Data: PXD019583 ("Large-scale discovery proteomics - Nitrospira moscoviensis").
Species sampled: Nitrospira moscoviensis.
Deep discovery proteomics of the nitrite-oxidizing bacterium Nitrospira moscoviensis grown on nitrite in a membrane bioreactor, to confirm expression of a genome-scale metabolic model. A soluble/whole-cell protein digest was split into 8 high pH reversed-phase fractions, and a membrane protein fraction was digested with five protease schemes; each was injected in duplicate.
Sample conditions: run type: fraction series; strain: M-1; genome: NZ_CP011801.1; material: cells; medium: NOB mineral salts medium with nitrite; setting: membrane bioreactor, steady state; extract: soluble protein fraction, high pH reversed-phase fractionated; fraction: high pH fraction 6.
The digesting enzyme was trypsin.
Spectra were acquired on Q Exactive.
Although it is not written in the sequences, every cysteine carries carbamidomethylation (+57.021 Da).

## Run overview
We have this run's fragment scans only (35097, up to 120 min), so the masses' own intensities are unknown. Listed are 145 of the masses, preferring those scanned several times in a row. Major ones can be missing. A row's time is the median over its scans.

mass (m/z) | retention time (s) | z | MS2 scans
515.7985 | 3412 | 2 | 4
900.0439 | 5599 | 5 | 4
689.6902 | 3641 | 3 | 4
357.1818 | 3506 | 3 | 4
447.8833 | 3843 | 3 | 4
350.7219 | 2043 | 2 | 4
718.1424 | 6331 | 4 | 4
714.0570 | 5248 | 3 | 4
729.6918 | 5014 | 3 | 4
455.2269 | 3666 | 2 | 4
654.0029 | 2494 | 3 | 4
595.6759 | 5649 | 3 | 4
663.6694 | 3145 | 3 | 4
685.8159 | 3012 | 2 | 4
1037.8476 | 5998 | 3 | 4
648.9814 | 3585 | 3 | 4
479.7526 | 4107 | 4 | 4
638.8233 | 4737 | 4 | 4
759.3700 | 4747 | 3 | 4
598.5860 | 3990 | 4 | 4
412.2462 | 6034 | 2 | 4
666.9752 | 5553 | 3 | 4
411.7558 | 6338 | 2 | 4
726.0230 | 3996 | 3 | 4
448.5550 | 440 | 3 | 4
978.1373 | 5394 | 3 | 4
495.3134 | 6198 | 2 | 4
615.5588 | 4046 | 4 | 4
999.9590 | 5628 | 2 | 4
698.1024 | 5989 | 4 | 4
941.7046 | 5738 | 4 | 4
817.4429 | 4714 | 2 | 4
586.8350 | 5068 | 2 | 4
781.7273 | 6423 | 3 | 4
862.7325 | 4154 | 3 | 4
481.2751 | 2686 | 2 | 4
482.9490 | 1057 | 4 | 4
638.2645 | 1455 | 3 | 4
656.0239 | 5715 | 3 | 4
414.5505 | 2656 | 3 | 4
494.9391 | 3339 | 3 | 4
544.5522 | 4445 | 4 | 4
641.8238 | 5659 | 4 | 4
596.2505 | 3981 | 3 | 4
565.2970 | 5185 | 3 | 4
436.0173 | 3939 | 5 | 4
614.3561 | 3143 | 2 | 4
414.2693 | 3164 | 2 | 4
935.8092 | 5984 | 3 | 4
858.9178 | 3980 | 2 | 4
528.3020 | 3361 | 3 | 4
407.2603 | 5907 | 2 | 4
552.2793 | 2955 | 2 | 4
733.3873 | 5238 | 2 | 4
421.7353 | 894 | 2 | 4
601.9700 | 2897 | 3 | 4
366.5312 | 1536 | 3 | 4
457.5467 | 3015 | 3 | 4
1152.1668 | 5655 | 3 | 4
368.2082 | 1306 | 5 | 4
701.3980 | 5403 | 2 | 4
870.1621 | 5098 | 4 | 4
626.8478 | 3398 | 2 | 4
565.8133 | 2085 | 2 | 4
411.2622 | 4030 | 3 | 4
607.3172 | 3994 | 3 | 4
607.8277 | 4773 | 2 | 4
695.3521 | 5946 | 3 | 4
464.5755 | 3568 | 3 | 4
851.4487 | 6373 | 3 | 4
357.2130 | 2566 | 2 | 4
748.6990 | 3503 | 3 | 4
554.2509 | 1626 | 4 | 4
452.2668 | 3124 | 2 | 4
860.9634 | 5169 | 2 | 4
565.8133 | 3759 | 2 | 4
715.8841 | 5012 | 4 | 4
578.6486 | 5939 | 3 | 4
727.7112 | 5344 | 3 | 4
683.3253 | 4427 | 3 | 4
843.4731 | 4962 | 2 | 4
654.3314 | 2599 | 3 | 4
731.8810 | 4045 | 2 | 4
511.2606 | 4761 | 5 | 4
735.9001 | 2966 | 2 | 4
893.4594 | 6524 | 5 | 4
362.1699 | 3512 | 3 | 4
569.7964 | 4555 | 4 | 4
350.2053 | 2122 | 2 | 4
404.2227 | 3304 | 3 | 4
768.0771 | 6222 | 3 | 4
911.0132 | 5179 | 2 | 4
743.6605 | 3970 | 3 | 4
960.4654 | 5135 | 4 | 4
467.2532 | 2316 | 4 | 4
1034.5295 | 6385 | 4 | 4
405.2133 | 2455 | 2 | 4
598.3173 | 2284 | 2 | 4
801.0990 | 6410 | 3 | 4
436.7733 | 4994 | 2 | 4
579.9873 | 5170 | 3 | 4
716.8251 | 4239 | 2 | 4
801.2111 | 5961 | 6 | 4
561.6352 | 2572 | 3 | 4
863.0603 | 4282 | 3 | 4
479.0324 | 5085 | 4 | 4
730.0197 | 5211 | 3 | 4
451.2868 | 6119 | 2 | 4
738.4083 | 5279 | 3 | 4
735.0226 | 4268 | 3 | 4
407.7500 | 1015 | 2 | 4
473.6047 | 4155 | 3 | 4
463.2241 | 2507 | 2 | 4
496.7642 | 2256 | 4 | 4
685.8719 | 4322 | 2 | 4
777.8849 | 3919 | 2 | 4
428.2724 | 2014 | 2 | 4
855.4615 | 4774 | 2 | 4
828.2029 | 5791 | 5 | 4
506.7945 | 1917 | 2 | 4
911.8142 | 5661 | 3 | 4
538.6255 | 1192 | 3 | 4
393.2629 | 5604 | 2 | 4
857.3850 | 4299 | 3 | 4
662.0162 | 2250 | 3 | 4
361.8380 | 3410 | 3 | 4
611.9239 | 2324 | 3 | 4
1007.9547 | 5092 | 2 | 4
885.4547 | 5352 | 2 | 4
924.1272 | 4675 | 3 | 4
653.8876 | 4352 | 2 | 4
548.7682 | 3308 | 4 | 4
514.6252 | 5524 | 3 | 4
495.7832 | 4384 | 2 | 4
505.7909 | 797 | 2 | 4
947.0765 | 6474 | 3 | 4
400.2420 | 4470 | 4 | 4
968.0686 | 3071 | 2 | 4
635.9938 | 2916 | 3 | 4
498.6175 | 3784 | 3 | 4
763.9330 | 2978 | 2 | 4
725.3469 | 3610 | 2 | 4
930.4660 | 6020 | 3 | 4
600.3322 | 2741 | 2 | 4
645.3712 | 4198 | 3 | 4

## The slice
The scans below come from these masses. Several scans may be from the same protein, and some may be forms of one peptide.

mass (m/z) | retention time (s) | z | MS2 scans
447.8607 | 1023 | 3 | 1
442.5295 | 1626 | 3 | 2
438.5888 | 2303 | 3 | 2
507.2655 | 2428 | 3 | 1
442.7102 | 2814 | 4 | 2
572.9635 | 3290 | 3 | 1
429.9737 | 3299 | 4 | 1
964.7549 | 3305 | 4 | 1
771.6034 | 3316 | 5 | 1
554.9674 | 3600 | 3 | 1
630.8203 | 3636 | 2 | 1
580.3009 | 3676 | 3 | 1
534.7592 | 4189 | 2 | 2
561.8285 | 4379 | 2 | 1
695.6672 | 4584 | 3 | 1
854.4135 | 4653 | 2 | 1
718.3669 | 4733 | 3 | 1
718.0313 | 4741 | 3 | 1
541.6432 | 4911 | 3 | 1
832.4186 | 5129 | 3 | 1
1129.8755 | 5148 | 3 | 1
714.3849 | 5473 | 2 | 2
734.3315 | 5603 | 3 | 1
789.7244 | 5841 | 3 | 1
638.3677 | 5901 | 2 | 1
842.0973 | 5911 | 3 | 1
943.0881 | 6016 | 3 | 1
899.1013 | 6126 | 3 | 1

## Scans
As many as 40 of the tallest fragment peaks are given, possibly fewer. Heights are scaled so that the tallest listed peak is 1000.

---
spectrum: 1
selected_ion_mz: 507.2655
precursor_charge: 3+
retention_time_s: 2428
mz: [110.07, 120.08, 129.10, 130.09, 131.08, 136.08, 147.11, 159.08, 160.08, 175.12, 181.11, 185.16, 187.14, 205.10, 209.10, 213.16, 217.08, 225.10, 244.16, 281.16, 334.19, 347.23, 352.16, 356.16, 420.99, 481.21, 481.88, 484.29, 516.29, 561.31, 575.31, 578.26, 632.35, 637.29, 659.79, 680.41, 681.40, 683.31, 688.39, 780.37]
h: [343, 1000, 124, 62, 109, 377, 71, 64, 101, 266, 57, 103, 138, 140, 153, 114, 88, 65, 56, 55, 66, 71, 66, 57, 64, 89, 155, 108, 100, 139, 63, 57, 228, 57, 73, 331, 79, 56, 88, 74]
Matched peaks:
147.11  y1
347.23  y3
484.29  y4
680.41  y6
205.10  b2
578.26  b6
129.10  y1-H2O
130.09  y1-NH3
131.08  int(SA-CO)
159.08  int(SA)
225.10  int(HS)
334.19  int(PVH)
110.07  immonium H
120.08  immonium F
136.08  immonium Y
Sequences that fit: {"FGSSAQYVPVHSIK": "90%"}

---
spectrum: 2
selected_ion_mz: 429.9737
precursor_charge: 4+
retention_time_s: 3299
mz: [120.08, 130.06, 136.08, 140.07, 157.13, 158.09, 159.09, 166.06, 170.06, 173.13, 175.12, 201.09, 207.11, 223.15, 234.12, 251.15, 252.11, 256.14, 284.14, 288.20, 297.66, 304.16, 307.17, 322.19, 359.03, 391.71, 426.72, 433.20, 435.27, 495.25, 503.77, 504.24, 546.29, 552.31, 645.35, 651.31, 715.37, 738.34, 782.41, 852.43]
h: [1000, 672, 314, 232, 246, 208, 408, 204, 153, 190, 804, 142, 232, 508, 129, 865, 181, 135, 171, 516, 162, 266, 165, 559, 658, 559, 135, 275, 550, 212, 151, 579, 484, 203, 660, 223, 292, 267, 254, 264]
Matched peaks:
175.12  y1
288.20  y2
546.29  y4
645.35  y5
782.41  y6
391.71  y6^2
322.19  b3
158.09  y1-NH3
503.77  y8-H2O^2
157.13  a2
159.09  immonium W
Sequences that fit: {"ALHNWAELHVEELR": "90%"}
Likely co-fragmented peptide: HIALISFAEER (3+), giving b2 251.15, y2 304.16, y3 433.20, b4 435.27, y4 504.24, y5 651.31, y6 738.34

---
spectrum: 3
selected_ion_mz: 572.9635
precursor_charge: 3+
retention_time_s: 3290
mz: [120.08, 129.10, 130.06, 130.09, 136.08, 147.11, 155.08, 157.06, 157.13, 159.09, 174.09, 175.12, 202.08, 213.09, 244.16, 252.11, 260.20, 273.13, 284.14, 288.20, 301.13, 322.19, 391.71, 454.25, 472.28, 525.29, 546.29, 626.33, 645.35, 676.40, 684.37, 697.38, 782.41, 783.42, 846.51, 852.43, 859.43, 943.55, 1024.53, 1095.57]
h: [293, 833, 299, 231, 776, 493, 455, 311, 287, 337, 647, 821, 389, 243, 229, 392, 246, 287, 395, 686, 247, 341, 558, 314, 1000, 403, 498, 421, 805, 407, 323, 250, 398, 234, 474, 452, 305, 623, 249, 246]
Same neutral mass as scan 2, in a different charge state and at about the same time. Recurring here: that scan's b3, y1, y2, y4, y5, y6 and y6^2.
Matched peaks:
175.12  y1
288.20  y2
546.29  y4
645.35  y5
782.41  y6
391.71  y6^2
1024.53  y8
1095.57  y9
322.19  b3
157.13  a2
159.09  immonium W
Sequences that fit: {"ALHNWAELHVEELR": "99%"}
Likely co-fragmented peptide: TPDRLFEYATAAAHR (3+), giving y4 454.25, y5 525.29, y6 626.33, y7 697.38, b7 859.43

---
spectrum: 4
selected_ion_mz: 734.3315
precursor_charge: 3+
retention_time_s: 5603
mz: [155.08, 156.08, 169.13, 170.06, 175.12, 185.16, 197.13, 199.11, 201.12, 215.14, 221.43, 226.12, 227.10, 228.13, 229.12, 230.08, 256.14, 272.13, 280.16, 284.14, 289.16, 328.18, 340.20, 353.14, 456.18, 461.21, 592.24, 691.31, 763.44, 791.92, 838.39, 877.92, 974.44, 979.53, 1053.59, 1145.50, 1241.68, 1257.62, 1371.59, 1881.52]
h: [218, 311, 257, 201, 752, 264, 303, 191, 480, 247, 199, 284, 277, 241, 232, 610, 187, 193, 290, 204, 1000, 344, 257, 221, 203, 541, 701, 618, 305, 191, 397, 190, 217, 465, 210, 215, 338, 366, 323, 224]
Matched peaks:
175.12  y1
289.16  y2
461.21  y4
592.24  y5
691.31  y6
838.39  y7
1145.50  y10
1371.59  y12
230.08  b2
Sequences that fit: {"DNFGPVTVPEGSYFVMGDNR": "90%"}

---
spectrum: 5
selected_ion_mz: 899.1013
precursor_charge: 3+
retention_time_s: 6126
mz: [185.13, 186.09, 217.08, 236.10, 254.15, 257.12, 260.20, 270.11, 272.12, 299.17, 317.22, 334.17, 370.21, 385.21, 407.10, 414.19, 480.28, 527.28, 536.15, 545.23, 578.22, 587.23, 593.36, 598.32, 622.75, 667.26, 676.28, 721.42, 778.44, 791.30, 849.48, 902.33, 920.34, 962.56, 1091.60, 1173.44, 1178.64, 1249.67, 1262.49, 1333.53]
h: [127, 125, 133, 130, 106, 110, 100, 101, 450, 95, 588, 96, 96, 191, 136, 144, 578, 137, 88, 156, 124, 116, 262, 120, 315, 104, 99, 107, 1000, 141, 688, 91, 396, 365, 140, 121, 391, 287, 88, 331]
Matched peaks:
260.20  y2
317.22  y3
480.28  y4
593.36  y5
721.42  y6
778.44  y7
849.48  y8
962.56  y9
1091.60  y10
1178.64  y11
1249.67  y12
272.12  b3
385.21  b4
545.23  b5
676.28  b6
791.30  b7
920.34  b8
1262.49  b12
1333.53  b13
902.33  b8-H2O
1173.44  b11-H2O
185.13  int(AI)
186.09  int(GQ)
217.08  int(SE)
257.12  int(AGQ)
299.17  int(GQL)
334.17  int(LYG)
370.21  int(LAGQ)
407.10  int(CMD)
414.19  int(PSSAA)
527.28  int(PSSAAI)
536.15  int(CMDE)
Sequences that fit: {"AAELCMDEPSSAAIASELAGQLYGLK": "99%"}

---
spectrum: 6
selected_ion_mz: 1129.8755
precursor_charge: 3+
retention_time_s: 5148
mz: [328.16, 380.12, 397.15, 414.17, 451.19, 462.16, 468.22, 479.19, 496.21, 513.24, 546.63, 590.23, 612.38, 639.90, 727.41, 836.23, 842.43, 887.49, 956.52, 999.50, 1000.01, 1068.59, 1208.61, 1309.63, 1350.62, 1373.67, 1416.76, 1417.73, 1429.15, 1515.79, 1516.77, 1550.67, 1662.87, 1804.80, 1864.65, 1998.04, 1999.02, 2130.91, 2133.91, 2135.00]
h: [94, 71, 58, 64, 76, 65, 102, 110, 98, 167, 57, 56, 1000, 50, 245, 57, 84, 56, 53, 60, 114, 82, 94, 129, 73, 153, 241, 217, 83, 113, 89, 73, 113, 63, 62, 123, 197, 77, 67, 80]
Matched peaks:
612.38  y6
727.41  y7
842.43  y8
1068.59  y10
1417.73  y13
1516.77  y14
1999.02  y18
1000.01  y18^2
1208.61  y22^2
1309.63  y24^2
1373.67  y26^2
414.17  b4
513.24  b5
1429.15  y27-NH3^2
397.15  b4-NH3
496.21  b5-NH3
328.16  int(NNV)
Sequences that fit: {"GQNNVQGASDSGCLPTHFVGYQ[Deamidated]LLDDPVVAAR isolated at M+1": "90%"}

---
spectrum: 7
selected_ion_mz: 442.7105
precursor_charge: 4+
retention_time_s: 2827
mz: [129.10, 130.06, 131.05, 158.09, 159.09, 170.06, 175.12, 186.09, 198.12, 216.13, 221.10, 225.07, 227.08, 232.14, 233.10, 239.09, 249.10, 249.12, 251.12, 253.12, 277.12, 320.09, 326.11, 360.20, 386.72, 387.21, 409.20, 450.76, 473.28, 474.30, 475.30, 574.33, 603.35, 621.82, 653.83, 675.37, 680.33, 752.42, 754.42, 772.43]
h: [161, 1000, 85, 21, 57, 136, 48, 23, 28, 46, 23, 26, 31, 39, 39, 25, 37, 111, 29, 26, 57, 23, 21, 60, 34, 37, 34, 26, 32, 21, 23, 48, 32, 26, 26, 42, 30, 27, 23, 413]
Matched peaks:
175.12  y1
680.33  y6
409.20  y7^2
158.09  y1-NH3
249.10  b2-NH3
159.09  immonium W
Sequences that fit: {"QHPGTWLMHGETFAR": "60%"}

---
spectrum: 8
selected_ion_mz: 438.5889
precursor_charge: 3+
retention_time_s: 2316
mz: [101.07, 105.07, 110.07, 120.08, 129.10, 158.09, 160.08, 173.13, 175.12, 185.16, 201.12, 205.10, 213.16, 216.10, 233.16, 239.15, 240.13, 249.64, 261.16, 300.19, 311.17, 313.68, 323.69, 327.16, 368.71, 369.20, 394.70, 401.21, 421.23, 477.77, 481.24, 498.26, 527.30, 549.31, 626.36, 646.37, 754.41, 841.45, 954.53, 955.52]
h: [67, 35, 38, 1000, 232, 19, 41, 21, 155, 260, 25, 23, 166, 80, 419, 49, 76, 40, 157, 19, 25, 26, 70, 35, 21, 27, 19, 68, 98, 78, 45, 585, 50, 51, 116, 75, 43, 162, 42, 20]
Matched peaks:
175.12  y1
401.21  y3
498.26  y4
249.64  y4^2
626.36  y5
313.68  y5^2
754.41  y6
841.45  y7
421.23  y7^2
954.53  y8
477.77  y8^2
527.30  y9^2
261.16  b2
158.09  y1-NH3
481.24  y4-NH3
368.71  y6-H2O^2
233.16  a2
173.13  int(LS-CO)
185.16  int(LV-CO)
201.12  int(LS)
213.16  int(LV)
216.10  int(SQ)
300.19  int(VLS)
101.07  immonium Q
120.08  immonium F
Sequences that fit: {"FLVLSQKPPER": "99%"}

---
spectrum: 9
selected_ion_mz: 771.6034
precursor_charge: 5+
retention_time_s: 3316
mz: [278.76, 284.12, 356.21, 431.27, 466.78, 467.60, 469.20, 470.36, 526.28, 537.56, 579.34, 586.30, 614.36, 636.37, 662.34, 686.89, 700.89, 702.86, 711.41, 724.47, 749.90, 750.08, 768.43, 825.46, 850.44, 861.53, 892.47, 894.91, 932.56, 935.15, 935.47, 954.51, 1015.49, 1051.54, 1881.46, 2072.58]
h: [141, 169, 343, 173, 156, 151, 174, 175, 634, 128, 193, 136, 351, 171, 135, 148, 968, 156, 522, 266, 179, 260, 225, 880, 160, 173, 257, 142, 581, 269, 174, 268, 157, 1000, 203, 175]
Matched peaks:
614.36  y6
711.41  y7
356.21  y7^2
768.43  y8
825.46  y9
954.51  y10
1051.54  y11
526.28  y11^2
724.47  b6
861.53  b7
431.27  b7^2
932.56  b8
466.78  b8^2
579.34  b10^2
636.37  b11^2
700.89  b12^2
467.60  b12^3
892.47  b24^3
935.15  b25^3
284.12  int(PEG)
469.20  int(PQNE)
Sequences that fit: {"RVEILLHAPQNEPPASVDRPQQAQQPEGGPPAISAR": "90%"}

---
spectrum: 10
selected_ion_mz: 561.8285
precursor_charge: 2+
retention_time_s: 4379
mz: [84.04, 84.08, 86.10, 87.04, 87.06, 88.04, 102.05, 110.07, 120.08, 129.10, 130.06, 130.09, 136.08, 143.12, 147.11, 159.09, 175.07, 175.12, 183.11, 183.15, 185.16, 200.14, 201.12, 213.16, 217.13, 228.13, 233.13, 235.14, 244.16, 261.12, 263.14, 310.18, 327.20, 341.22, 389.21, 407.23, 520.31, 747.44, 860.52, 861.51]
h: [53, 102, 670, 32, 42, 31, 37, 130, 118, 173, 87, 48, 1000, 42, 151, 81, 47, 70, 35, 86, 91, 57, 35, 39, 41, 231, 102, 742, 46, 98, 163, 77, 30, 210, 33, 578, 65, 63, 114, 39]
Matched peaks:
147.11  y1
310.18  y2
407.23  y3
520.31  y4
747.44  y6
860.52  y7
263.14  b2
129.10  y1-H2O
130.09  y1-NH3
389.21  y3-H2O
235.14  a2
185.16  int(VL-CO)
200.14  int(LN-CO)
213.16  int(VL)
228.13  int(LN)
233.13  int(PY-CO)
261.12  int(PY)
327.20  int(VLN)
341.22  int(LNL)
84.08  immonium K-NH3
86.10  immonium L/I
87.06  immonium N
136.08  immonium Y
Sequences that fit: {"YVLNLLPYK": "99%"}

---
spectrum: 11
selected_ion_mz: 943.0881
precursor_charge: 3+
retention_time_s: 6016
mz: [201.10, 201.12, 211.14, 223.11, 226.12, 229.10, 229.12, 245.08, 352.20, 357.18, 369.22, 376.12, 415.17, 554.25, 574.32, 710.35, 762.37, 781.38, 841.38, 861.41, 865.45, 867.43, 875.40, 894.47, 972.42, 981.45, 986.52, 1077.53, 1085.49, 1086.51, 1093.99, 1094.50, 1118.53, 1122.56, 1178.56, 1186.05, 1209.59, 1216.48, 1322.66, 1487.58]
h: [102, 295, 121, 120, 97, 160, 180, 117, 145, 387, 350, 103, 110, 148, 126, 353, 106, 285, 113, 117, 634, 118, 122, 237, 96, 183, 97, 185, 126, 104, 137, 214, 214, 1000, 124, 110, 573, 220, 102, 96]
Matched peaks:
554.25  y4
710.35  y6
781.38  y7
894.47  y8
1122.56  y10
1209.59  y11
1322.66  y12
415.17  b3
841.38  b7
972.42  b8
1216.48  b10
1487.58  b13-H2O
201.10  int(PM-CO)
201.12  int(SL)
229.10  int(PM)
245.08  int(DE)
376.12  int(MDE)
Sequences that fit: {"YNHPSEIMDEMASLSPMLAGVSYER": "90%"}

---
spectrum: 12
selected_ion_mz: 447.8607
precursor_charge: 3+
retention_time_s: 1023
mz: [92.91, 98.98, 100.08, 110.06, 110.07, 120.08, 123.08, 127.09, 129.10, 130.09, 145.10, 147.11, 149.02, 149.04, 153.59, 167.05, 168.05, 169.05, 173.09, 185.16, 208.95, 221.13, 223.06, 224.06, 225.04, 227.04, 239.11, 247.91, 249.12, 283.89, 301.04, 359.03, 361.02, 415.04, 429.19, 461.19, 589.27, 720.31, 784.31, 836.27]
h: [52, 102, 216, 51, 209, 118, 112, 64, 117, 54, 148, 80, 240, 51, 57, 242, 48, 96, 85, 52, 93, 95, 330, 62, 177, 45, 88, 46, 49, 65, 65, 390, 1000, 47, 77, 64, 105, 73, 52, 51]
Matched peaks:
147.11  y1
784.31  y6
461.19  y7^2
173.09  b2
129.10  y1-H2O
130.09  y1-NH3
720.31  y6-CH4SO
429.19  y7-CH4SO^2
145.10  a2
110.07  immonium H
120.08  immonium F
Sequences that fit: {"ATFTHMACM[Oxidation]QK": "60%", "ATFTHM[Oxidation]ACMQK": "30%"}

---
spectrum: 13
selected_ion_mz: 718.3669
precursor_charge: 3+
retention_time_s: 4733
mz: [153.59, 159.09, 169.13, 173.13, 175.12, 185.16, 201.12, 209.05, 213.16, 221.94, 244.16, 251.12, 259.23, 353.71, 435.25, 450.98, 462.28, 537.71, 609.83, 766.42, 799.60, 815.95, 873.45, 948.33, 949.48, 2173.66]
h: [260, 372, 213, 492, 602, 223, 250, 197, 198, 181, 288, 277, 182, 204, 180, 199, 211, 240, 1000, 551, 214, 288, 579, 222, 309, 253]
Matched peaks:
175.12  y1
949.48  y8
609.83  y10^2
766.42  y13^2
815.95  y14^2
873.45  y15^2
Sequences that fit: {"GAMFDVVVDLRPQSPTYTR isolated at M+1": "90%"}

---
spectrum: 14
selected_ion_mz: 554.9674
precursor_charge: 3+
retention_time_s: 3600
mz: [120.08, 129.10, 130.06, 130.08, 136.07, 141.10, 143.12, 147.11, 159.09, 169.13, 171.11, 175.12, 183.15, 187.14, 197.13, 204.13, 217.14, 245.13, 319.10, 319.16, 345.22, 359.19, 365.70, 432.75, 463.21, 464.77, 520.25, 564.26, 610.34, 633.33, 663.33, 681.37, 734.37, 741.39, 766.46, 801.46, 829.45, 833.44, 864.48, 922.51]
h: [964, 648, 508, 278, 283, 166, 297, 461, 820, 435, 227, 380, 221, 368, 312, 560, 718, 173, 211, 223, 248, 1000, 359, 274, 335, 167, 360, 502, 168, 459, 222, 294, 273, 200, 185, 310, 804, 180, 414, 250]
Matched peaks:
147.11  y1
359.19  y3
741.39  y6
681.37  b6
922.51  b8
129.10  y1-H2O
130.08  y1-NH3
159.09  immonium W
Sequences that fit: {"LDRPQALQWPVPDK": "90%"}

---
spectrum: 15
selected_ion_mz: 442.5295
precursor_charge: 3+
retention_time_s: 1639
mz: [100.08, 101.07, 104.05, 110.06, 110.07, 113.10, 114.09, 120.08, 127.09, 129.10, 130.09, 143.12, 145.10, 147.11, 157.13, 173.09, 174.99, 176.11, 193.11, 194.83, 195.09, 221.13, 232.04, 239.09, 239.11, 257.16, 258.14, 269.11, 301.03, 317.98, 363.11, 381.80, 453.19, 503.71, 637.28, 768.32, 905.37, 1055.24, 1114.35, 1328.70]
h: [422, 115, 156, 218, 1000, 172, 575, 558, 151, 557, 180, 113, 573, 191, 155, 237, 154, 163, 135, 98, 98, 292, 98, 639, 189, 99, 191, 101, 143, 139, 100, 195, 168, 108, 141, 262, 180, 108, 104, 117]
Matched peaks:
147.11  y1
637.28  y5
768.32  y6
905.37  y7
453.19  y7^2
503.71  y8^2
173.09  b2
129.10  y1-H2O
130.09  y1-NH3
257.16  y2-H2O
258.14  y2-NH3
145.10  a2
239.11  int(TH)
269.11  int(HM)
363.11  int(MAC)
101.07  immonium Q
104.05  immonium M
110.07  immonium H
120.08  immonium F
Sequences that fit: {"ATFTHMACMQK": "99%"}

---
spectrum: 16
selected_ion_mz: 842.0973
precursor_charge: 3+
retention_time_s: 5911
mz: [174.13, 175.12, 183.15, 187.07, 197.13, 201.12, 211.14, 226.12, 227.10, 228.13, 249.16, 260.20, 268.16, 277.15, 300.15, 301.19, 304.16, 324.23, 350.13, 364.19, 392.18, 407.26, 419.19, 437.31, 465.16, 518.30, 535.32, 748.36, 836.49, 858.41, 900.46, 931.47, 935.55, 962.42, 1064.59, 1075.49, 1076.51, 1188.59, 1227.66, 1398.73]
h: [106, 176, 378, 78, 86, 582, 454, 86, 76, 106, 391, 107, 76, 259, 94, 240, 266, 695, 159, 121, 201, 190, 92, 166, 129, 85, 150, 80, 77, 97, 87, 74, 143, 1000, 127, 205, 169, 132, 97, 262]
Matched peaks:
260.20  y2
407.26  y3
535.32  y4
268.16  y4^2
836.49  y7
935.55  y8
1064.59  y9
1227.66  y10
931.47  y15^2
201.12  b2
364.19  b3
300.15  int(LDA)
350.13  int(DAY)
392.18  int(YLD)
465.16  int(DAYD)
Sequences that fit: {"TVYLDAYDIDKYEVTTVQFLK": "99%"}

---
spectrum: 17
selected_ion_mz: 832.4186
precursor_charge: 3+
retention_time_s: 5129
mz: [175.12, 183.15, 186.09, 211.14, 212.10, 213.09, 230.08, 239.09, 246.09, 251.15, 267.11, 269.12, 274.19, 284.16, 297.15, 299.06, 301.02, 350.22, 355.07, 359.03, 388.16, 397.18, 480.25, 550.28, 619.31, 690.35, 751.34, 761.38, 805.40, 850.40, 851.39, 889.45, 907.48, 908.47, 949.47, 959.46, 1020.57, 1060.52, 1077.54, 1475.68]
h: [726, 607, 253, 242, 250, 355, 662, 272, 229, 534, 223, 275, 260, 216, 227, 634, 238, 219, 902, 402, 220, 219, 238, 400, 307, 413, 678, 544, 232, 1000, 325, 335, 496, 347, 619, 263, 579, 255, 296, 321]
Matched peaks:
175.12  y1
751.34  y6
850.40  y7
949.47  y8
1077.54  y9
1475.68  y12
907.48  b9
1020.57  b10
480.25  int(PPDGI)
Sequences that fit: {"KAVEPPDGILPDWQVVCEVSTR": "90%"}

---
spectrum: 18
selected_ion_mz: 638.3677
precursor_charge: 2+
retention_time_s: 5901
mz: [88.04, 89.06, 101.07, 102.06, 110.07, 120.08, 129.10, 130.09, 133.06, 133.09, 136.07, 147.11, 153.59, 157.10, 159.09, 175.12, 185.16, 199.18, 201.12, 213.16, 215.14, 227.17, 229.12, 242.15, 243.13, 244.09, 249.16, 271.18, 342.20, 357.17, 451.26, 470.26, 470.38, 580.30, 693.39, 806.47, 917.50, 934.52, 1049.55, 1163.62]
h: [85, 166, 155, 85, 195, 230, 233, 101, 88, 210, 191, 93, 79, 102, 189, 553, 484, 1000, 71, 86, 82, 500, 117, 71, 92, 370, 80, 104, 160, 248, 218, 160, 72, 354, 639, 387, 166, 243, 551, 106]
Matched peaks:
175.12  y1
451.26  y3
580.30  y4
693.39  y5
806.47  y6
934.52  y7
1049.55  y8
227.17  b2
342.20  b3
470.26  b4
271.18  y2-NH3
917.50  y7-NH3
199.18  a2
201.12  int(LD-CO)
215.14  int(IE-CO)
229.12  int(LD)
242.15  int(QL)
243.13  int(IE)
244.09  int(DQ)
357.17  int(LDQ)
88.04  immonium D
101.07  immonium Q
102.06  immonium E
136.07  immonium Y
Sequences that fit: {"LLDQLIEYLR": "99%"}

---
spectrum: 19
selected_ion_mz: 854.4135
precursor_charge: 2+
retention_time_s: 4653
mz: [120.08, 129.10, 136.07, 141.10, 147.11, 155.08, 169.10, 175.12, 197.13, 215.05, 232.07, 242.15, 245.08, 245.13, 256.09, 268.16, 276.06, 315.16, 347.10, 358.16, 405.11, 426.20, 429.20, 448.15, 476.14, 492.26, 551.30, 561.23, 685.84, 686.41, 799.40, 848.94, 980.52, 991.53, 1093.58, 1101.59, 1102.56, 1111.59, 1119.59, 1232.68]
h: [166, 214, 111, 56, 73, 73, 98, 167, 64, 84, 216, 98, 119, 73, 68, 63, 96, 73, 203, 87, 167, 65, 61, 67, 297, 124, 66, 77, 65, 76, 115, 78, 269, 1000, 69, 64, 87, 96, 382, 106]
Matched peaks:
175.12  y1
492.26  y4
991.53  y9
1119.59  y10
1232.68  y11
232.07  b2
347.10  b3
476.14  b4
1101.59  y10-H2O
1102.56  y10-NH3
551.30  y10-H2O^2
448.15  a4
141.10  int(PA-CO)
169.10  int(PA)
242.15  int(IQ)
245.08  int(DE)
276.06  int(CD)
358.16  int(DEI)
405.11  int(CDE)
120.08  immonium F
Sequences that fit: {"ACDEIQPAFAISMVR": "99%"}

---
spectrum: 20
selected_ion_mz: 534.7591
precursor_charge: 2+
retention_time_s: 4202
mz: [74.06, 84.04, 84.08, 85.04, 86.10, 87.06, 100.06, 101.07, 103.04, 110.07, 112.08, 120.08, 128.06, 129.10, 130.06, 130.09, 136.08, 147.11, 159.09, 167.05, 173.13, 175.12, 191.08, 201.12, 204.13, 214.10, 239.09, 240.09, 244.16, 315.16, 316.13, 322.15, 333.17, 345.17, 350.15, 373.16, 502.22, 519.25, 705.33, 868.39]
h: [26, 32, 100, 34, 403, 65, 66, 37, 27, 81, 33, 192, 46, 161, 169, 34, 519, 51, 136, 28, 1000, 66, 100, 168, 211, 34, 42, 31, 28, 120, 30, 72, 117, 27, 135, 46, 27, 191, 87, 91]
Matched peaks:
147.11  y1
204.13  y2
333.17  y3
519.25  y4
705.33  y5
868.39  y6
201.12  b2
129.10  y1-H2O
130.09  y1-NH3
315.16  y3-H2O
173.13  a2
316.13  int(WE)
322.15  int(YW-CO)
345.17  int(WW-CO)
350.15  int(YW)
373.16  int(WW)
84.04  immonium E-H2O
84.08  immonium K-NH3
86.10  immonium L/I
136.08  immonium Y
159.09  immonium W
Sequences that fit: {"SLYWWEGK": "99%"}

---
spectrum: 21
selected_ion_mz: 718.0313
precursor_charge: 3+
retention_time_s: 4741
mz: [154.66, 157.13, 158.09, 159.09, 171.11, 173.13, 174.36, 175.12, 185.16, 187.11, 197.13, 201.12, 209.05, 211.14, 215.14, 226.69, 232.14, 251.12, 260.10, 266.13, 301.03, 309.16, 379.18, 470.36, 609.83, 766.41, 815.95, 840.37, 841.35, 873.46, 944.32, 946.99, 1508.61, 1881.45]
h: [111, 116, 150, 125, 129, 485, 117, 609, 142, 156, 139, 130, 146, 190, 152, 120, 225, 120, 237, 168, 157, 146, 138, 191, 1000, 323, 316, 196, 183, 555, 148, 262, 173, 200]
Matched peaks:
175.12  y1
609.83  y10^2
766.41  y13^2
815.95  y14^2
873.46  y15^2
946.99  y16^2
260.10  b3
158.09  y1-NH3
Sequences that fit: {"GAMFDVVVDLRPQSPTYTR": "90%"}

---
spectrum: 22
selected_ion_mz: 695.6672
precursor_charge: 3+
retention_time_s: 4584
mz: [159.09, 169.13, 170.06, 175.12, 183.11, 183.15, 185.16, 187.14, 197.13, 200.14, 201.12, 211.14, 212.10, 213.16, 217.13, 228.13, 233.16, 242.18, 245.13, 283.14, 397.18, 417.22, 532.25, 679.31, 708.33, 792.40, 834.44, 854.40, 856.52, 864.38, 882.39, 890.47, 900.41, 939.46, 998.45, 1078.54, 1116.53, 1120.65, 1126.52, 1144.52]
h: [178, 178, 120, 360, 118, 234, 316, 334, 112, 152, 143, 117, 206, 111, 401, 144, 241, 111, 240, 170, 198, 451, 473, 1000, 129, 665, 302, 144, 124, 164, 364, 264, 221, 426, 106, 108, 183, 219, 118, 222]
Matched peaks:
175.12  y1
417.22  y3
532.25  y4
679.31  y5
792.40  y6
939.46  y7
900.41  b8
1144.52  b10
708.33  b6-H2O
882.39  b8-H2O
1126.52  b10-H2O
1116.53  a10
169.13  int(PV-CO)
197.13  int(PV)
217.13  int(PF-CO)
245.13  int(PF)
Sequences that fit: {"EPVRDESSPFFLFDNQR isolated at M+2": "90%"}

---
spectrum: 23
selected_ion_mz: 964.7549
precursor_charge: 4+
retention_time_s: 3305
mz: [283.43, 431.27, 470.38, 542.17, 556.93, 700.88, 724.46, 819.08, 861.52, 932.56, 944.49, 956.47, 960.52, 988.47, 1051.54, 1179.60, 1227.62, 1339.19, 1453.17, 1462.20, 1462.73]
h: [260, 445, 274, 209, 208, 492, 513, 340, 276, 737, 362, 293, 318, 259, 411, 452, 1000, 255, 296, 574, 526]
Matched peaks:
1051.54  y11
1179.60  y12
944.49  y18^2
1227.62  y24^2
724.46  b6
861.52  b7
431.27  b7^2
932.56  b8
700.88  b12^2
Sequences that fit: {"RVEILLHAPQNEPPASVDRPQQAQQPEGGPPAISAR isolated at M+2": "60%"}

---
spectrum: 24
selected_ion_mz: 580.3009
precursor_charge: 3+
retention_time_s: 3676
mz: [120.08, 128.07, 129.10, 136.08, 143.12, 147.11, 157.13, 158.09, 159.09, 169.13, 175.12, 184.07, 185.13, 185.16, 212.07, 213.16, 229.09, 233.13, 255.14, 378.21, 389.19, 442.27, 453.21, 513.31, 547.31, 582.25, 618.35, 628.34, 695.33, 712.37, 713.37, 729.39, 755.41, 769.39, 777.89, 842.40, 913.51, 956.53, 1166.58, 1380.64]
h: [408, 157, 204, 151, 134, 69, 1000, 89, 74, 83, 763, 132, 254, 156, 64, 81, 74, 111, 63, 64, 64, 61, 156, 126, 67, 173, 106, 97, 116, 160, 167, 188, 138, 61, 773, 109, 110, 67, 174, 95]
Matched peaks:
175.12  y1
453.21  y3
582.25  y4
695.33  y5
842.40  y6
1166.58  y9
712.37  y11^2
777.89  y12^2
185.13  b2
158.09  y1-NH3
157.13  a2
389.19  int(MTR)
120.08  immonium F
136.08  immonium Y
Sequences that fit: {"AIMTRPVQFIEYDR": "99%"}

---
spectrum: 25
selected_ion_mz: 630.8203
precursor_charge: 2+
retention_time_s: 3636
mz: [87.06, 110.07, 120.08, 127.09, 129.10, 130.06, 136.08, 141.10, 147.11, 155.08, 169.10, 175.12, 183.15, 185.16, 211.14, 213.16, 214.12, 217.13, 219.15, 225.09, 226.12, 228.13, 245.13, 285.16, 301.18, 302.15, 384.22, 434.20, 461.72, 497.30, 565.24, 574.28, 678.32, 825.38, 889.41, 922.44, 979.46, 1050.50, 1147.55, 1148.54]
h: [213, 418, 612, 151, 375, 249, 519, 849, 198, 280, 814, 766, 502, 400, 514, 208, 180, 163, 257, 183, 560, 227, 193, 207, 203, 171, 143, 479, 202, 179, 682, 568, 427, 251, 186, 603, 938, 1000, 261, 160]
Matched peaks:
175.12  y1
434.20  y4
565.24  y5
678.32  y6
825.38  y7
922.44  y8
461.72  y8^2
979.46  y9
1050.50  y10
1147.55  y11
574.28  y11^2
211.14  b2
183.15  a2
127.09  int(GP-CO)
141.10  int(PA-CO)
155.08  int(GP)
169.10  int(PA)
217.13  int(PF-CO)
226.12  int(PAG)
245.13  int(PF)
302.15  int(GPF)
120.08  immonium F
Sequences that fit: {"IPAGPFLMGSDR": "99%"}

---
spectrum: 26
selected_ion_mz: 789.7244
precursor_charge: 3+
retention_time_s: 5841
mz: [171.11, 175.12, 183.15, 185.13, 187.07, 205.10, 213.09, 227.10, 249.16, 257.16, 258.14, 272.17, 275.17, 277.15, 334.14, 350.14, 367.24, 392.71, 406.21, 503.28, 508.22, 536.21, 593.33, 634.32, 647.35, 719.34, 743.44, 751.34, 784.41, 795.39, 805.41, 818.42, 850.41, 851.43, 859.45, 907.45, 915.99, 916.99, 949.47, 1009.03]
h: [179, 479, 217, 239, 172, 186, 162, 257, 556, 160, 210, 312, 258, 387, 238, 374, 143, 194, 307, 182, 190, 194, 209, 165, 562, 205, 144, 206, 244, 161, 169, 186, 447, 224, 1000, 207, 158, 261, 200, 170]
Compared with scan 17, the neutral mass is about 128.08 Da lighter. Recurring here: that scan's y1, y6, y7 and y8.
Matched peaks:
175.12  y1
751.34  y6
850.41  y7
949.47  y8
851.43  y14^2
171.11  b2
Sequences that fit: {"AVEPPDGILPDWQVVCEVSTR": "90%"}

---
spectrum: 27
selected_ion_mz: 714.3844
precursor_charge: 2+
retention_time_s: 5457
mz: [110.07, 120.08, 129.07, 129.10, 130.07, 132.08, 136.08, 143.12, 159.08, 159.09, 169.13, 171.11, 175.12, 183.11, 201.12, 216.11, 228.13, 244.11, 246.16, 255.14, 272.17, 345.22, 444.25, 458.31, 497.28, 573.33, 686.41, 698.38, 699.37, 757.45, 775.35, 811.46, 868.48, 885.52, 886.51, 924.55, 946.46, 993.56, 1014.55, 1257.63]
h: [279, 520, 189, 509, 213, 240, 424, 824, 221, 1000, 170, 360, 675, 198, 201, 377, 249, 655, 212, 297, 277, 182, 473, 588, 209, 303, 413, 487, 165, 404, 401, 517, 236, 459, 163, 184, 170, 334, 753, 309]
Matched peaks:
175.12  y1
246.16  y2
345.22  y3
458.31  y4
573.33  y5
686.41  y6
757.45  y7
885.52  y8
1014.55  y9
1257.63  y11
171.11  b2
228.13  b3
868.48  y8-NH3
143.12  a2
216.11  int(GW-CO)
244.11  int(GW)
159.09  immonium W
Sequences that fit: {"AVGWEQALDLVAR": "99%"}

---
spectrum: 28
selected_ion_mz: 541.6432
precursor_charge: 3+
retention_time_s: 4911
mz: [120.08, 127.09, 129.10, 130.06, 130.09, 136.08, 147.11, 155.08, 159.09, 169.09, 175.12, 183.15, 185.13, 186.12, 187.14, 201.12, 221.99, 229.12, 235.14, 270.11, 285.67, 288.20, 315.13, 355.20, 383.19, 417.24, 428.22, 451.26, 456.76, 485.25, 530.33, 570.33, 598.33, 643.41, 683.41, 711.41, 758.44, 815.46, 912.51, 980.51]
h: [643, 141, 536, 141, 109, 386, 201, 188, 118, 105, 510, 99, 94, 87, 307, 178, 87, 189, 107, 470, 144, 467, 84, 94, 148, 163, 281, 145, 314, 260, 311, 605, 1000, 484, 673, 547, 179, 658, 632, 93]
Matched peaks:
175.12  y1
288.20  y2
417.24  y3
530.33  y4
643.41  y5
758.44  y6
815.46  y7
912.51  y8
456.76  y8^2
428.22  b4
485.25  b5
598.33  b6
711.41  b7
980.51  b10
570.33  a6
683.41  a7
127.09  int(PG-CO)
155.08  int(PG)
201.12  int(DL-CO)
229.12  int(DL)
270.11  int(PGD)
383.19  int(LPGD)
Sequences that fit: {"GRVDGLLPGDLLELR": "99%"}

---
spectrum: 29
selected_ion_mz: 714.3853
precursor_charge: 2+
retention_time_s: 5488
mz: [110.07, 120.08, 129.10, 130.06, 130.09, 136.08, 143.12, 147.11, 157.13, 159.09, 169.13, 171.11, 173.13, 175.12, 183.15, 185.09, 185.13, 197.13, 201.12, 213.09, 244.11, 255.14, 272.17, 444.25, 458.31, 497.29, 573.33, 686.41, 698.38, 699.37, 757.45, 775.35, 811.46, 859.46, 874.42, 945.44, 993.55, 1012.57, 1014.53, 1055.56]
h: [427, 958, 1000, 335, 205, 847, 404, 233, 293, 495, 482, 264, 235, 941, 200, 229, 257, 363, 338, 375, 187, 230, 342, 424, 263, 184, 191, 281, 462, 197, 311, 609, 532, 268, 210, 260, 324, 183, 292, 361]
Same precursor as scan 27. Recurring here: that scan's b2, y1, y4, y5, y6 and y7.
Matched peaks:
175.12  y1
458.31  y4
573.33  y5
686.41  y6
757.45  y7
171.11  b2
143.12  a2
159.09  immonium W
Sequences that fit: {"AVGWEQALDLVAR": "99%"}
Likely co-fragmented peptide: ERVELAIISLAAVSEDTAPR (3+), giving y2 272.17, y4 444.25, b6 698.38, y7 775.35, b7 811.46, y8 874.42

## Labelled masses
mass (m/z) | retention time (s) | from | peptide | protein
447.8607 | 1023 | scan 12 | ATFTHMACM[Oxidation]QK (site uncertain) | pheA
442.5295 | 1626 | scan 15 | ATFTHMACMQK | pheA
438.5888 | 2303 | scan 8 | FLVLSQKPPER | pheA
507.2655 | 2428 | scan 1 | FGSSAQYVPVHSIK | pheA
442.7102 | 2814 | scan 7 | QHPGTWLMHGETFAR (uncertain) | fdsA, if the peptide is right
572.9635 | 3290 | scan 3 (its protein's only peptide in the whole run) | ALHNWAELHVEELR | Putative HTH-type transcriptional regulator YtfH (A0A0K2GBN6) (rests on one peptide)
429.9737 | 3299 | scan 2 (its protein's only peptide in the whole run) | ALHNWAELHVEELR | Putative HTH-type transcriptional regulator YtfH (A0A0K2GBN6) (rests on one peptide)
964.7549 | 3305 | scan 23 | RVEILLHAPQNEPPASVDRPQQAQQPEGGPPAISAR isolated at M+2 (uncertain) | OmpA-like domain-containing protein (A0A0K2G6X2), if the peptide is right
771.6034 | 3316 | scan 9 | RVEILLHAPQNEPPASVDRPQQAQQPEGGPPAISAR | OmpA-like domain-containing protein (A0A0K2G6X2)
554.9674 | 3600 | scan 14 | LDRPQALQWPVPDK | fdsA
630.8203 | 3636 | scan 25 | IPAGPFLMGSDR | Sulfatase-modifying factor enzyme-like domain-containing protein (A0A0K2GJ04)
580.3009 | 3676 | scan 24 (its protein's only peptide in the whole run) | AIMTRPVQFIEYDR | CBS domain-containing protein (A0A0K2GI67) (rests on one peptide)
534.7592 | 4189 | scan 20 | SLYWWEGK | Divalent-cation tolerance protein CutA (Modular protein) (A0A0K2GHU8)
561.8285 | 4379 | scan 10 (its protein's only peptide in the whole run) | YVLNLLPYK | ADP/GDP-polyphosphate phosphotransferase (A0A0K2GHC4) (rests on one peptide)
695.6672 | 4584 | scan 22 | EPVRDESSPFFLFDNQR isolated at M+2 | fdsA
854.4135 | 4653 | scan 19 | ACDEIQPAFAISMVR | fdsA
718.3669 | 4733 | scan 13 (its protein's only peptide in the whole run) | GAMFDVVVDLRPQSPTYTR isolated at M+1 | rmlC (rests on one peptide)
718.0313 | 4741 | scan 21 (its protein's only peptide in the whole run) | GAMFDVVVDLRPQSPTYTR | rmlC (rests on one peptide)
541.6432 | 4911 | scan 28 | GRVDGLLPGDLLELR | OmpA-like domain-containing protein (A0A0K2G6X2)
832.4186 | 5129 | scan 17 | KAVEPPDGILPDWQVVCEVSTR | fdsA
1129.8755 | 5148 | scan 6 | GQNNVQGASDSGCLPTHFVGYQ[Deamidated]LLDDPVVAAR isolated at M+1 | fdsA
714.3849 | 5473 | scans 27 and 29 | AVGWEQALDLVAR | fdsA
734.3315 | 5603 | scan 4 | DNFGPVTVPEGSYFVMGDNR | lepB
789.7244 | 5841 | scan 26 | AVEPPDGILPDWQVVCEVSTR | fdsA
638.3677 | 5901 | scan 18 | LLDQLIEYLR | OmpA-like domain-containing protein (A0A0K2G6X2)
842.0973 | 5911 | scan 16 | TVYLDAYDIDKYEVTTVQFLK | Sulfatase-modifying factor enzyme-like domain-containing protein (A0A0K2GJ04)
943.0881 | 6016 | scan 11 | YNHPSEIMDEMASLSPMLAGVSYER | fdsA
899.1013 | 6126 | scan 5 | AAELCMDEPSSAAIASELAGQLYGLK | pheA

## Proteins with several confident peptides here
- Scans 1, 5, 8, 12 and 15: 4 peptides of Bifunctional chorismate mutase/prephenate dehydratase (pheA, A0A0K2G777). These scans cover residues 99-123, 220-245 and 261-271 of its 358 residues.
- Scans 6, 11, 14, 17, 19, 22, 26, 27 and 29: 8 peptides of Formate dehydrogenase, alpha subunit (fdsA, A0A0K2GHV6). These scans cover residues 123-139, 149-163, 289-301, 545-576, 677-698 and 705-743 of its 916 residues. Scan 7 may belong here too.
- Scans 9, 18 and 28: 3 peptides of OmpA-like domain-containing protein (NITMOv2_0169, A0A0K2G6X2). These scans cover residues 195-209, 329-338 and 419-454 of its 519 residues. Scan 23 may belong here too.
- Scans 16 and 25: 2 peptides of Sulfatase-modifying factor enzyme-like domain-containing protein (NITMOv2_4541, A0A0K2GJ04). These scans cover residues 57-68 and 83-103 of its 304 residues.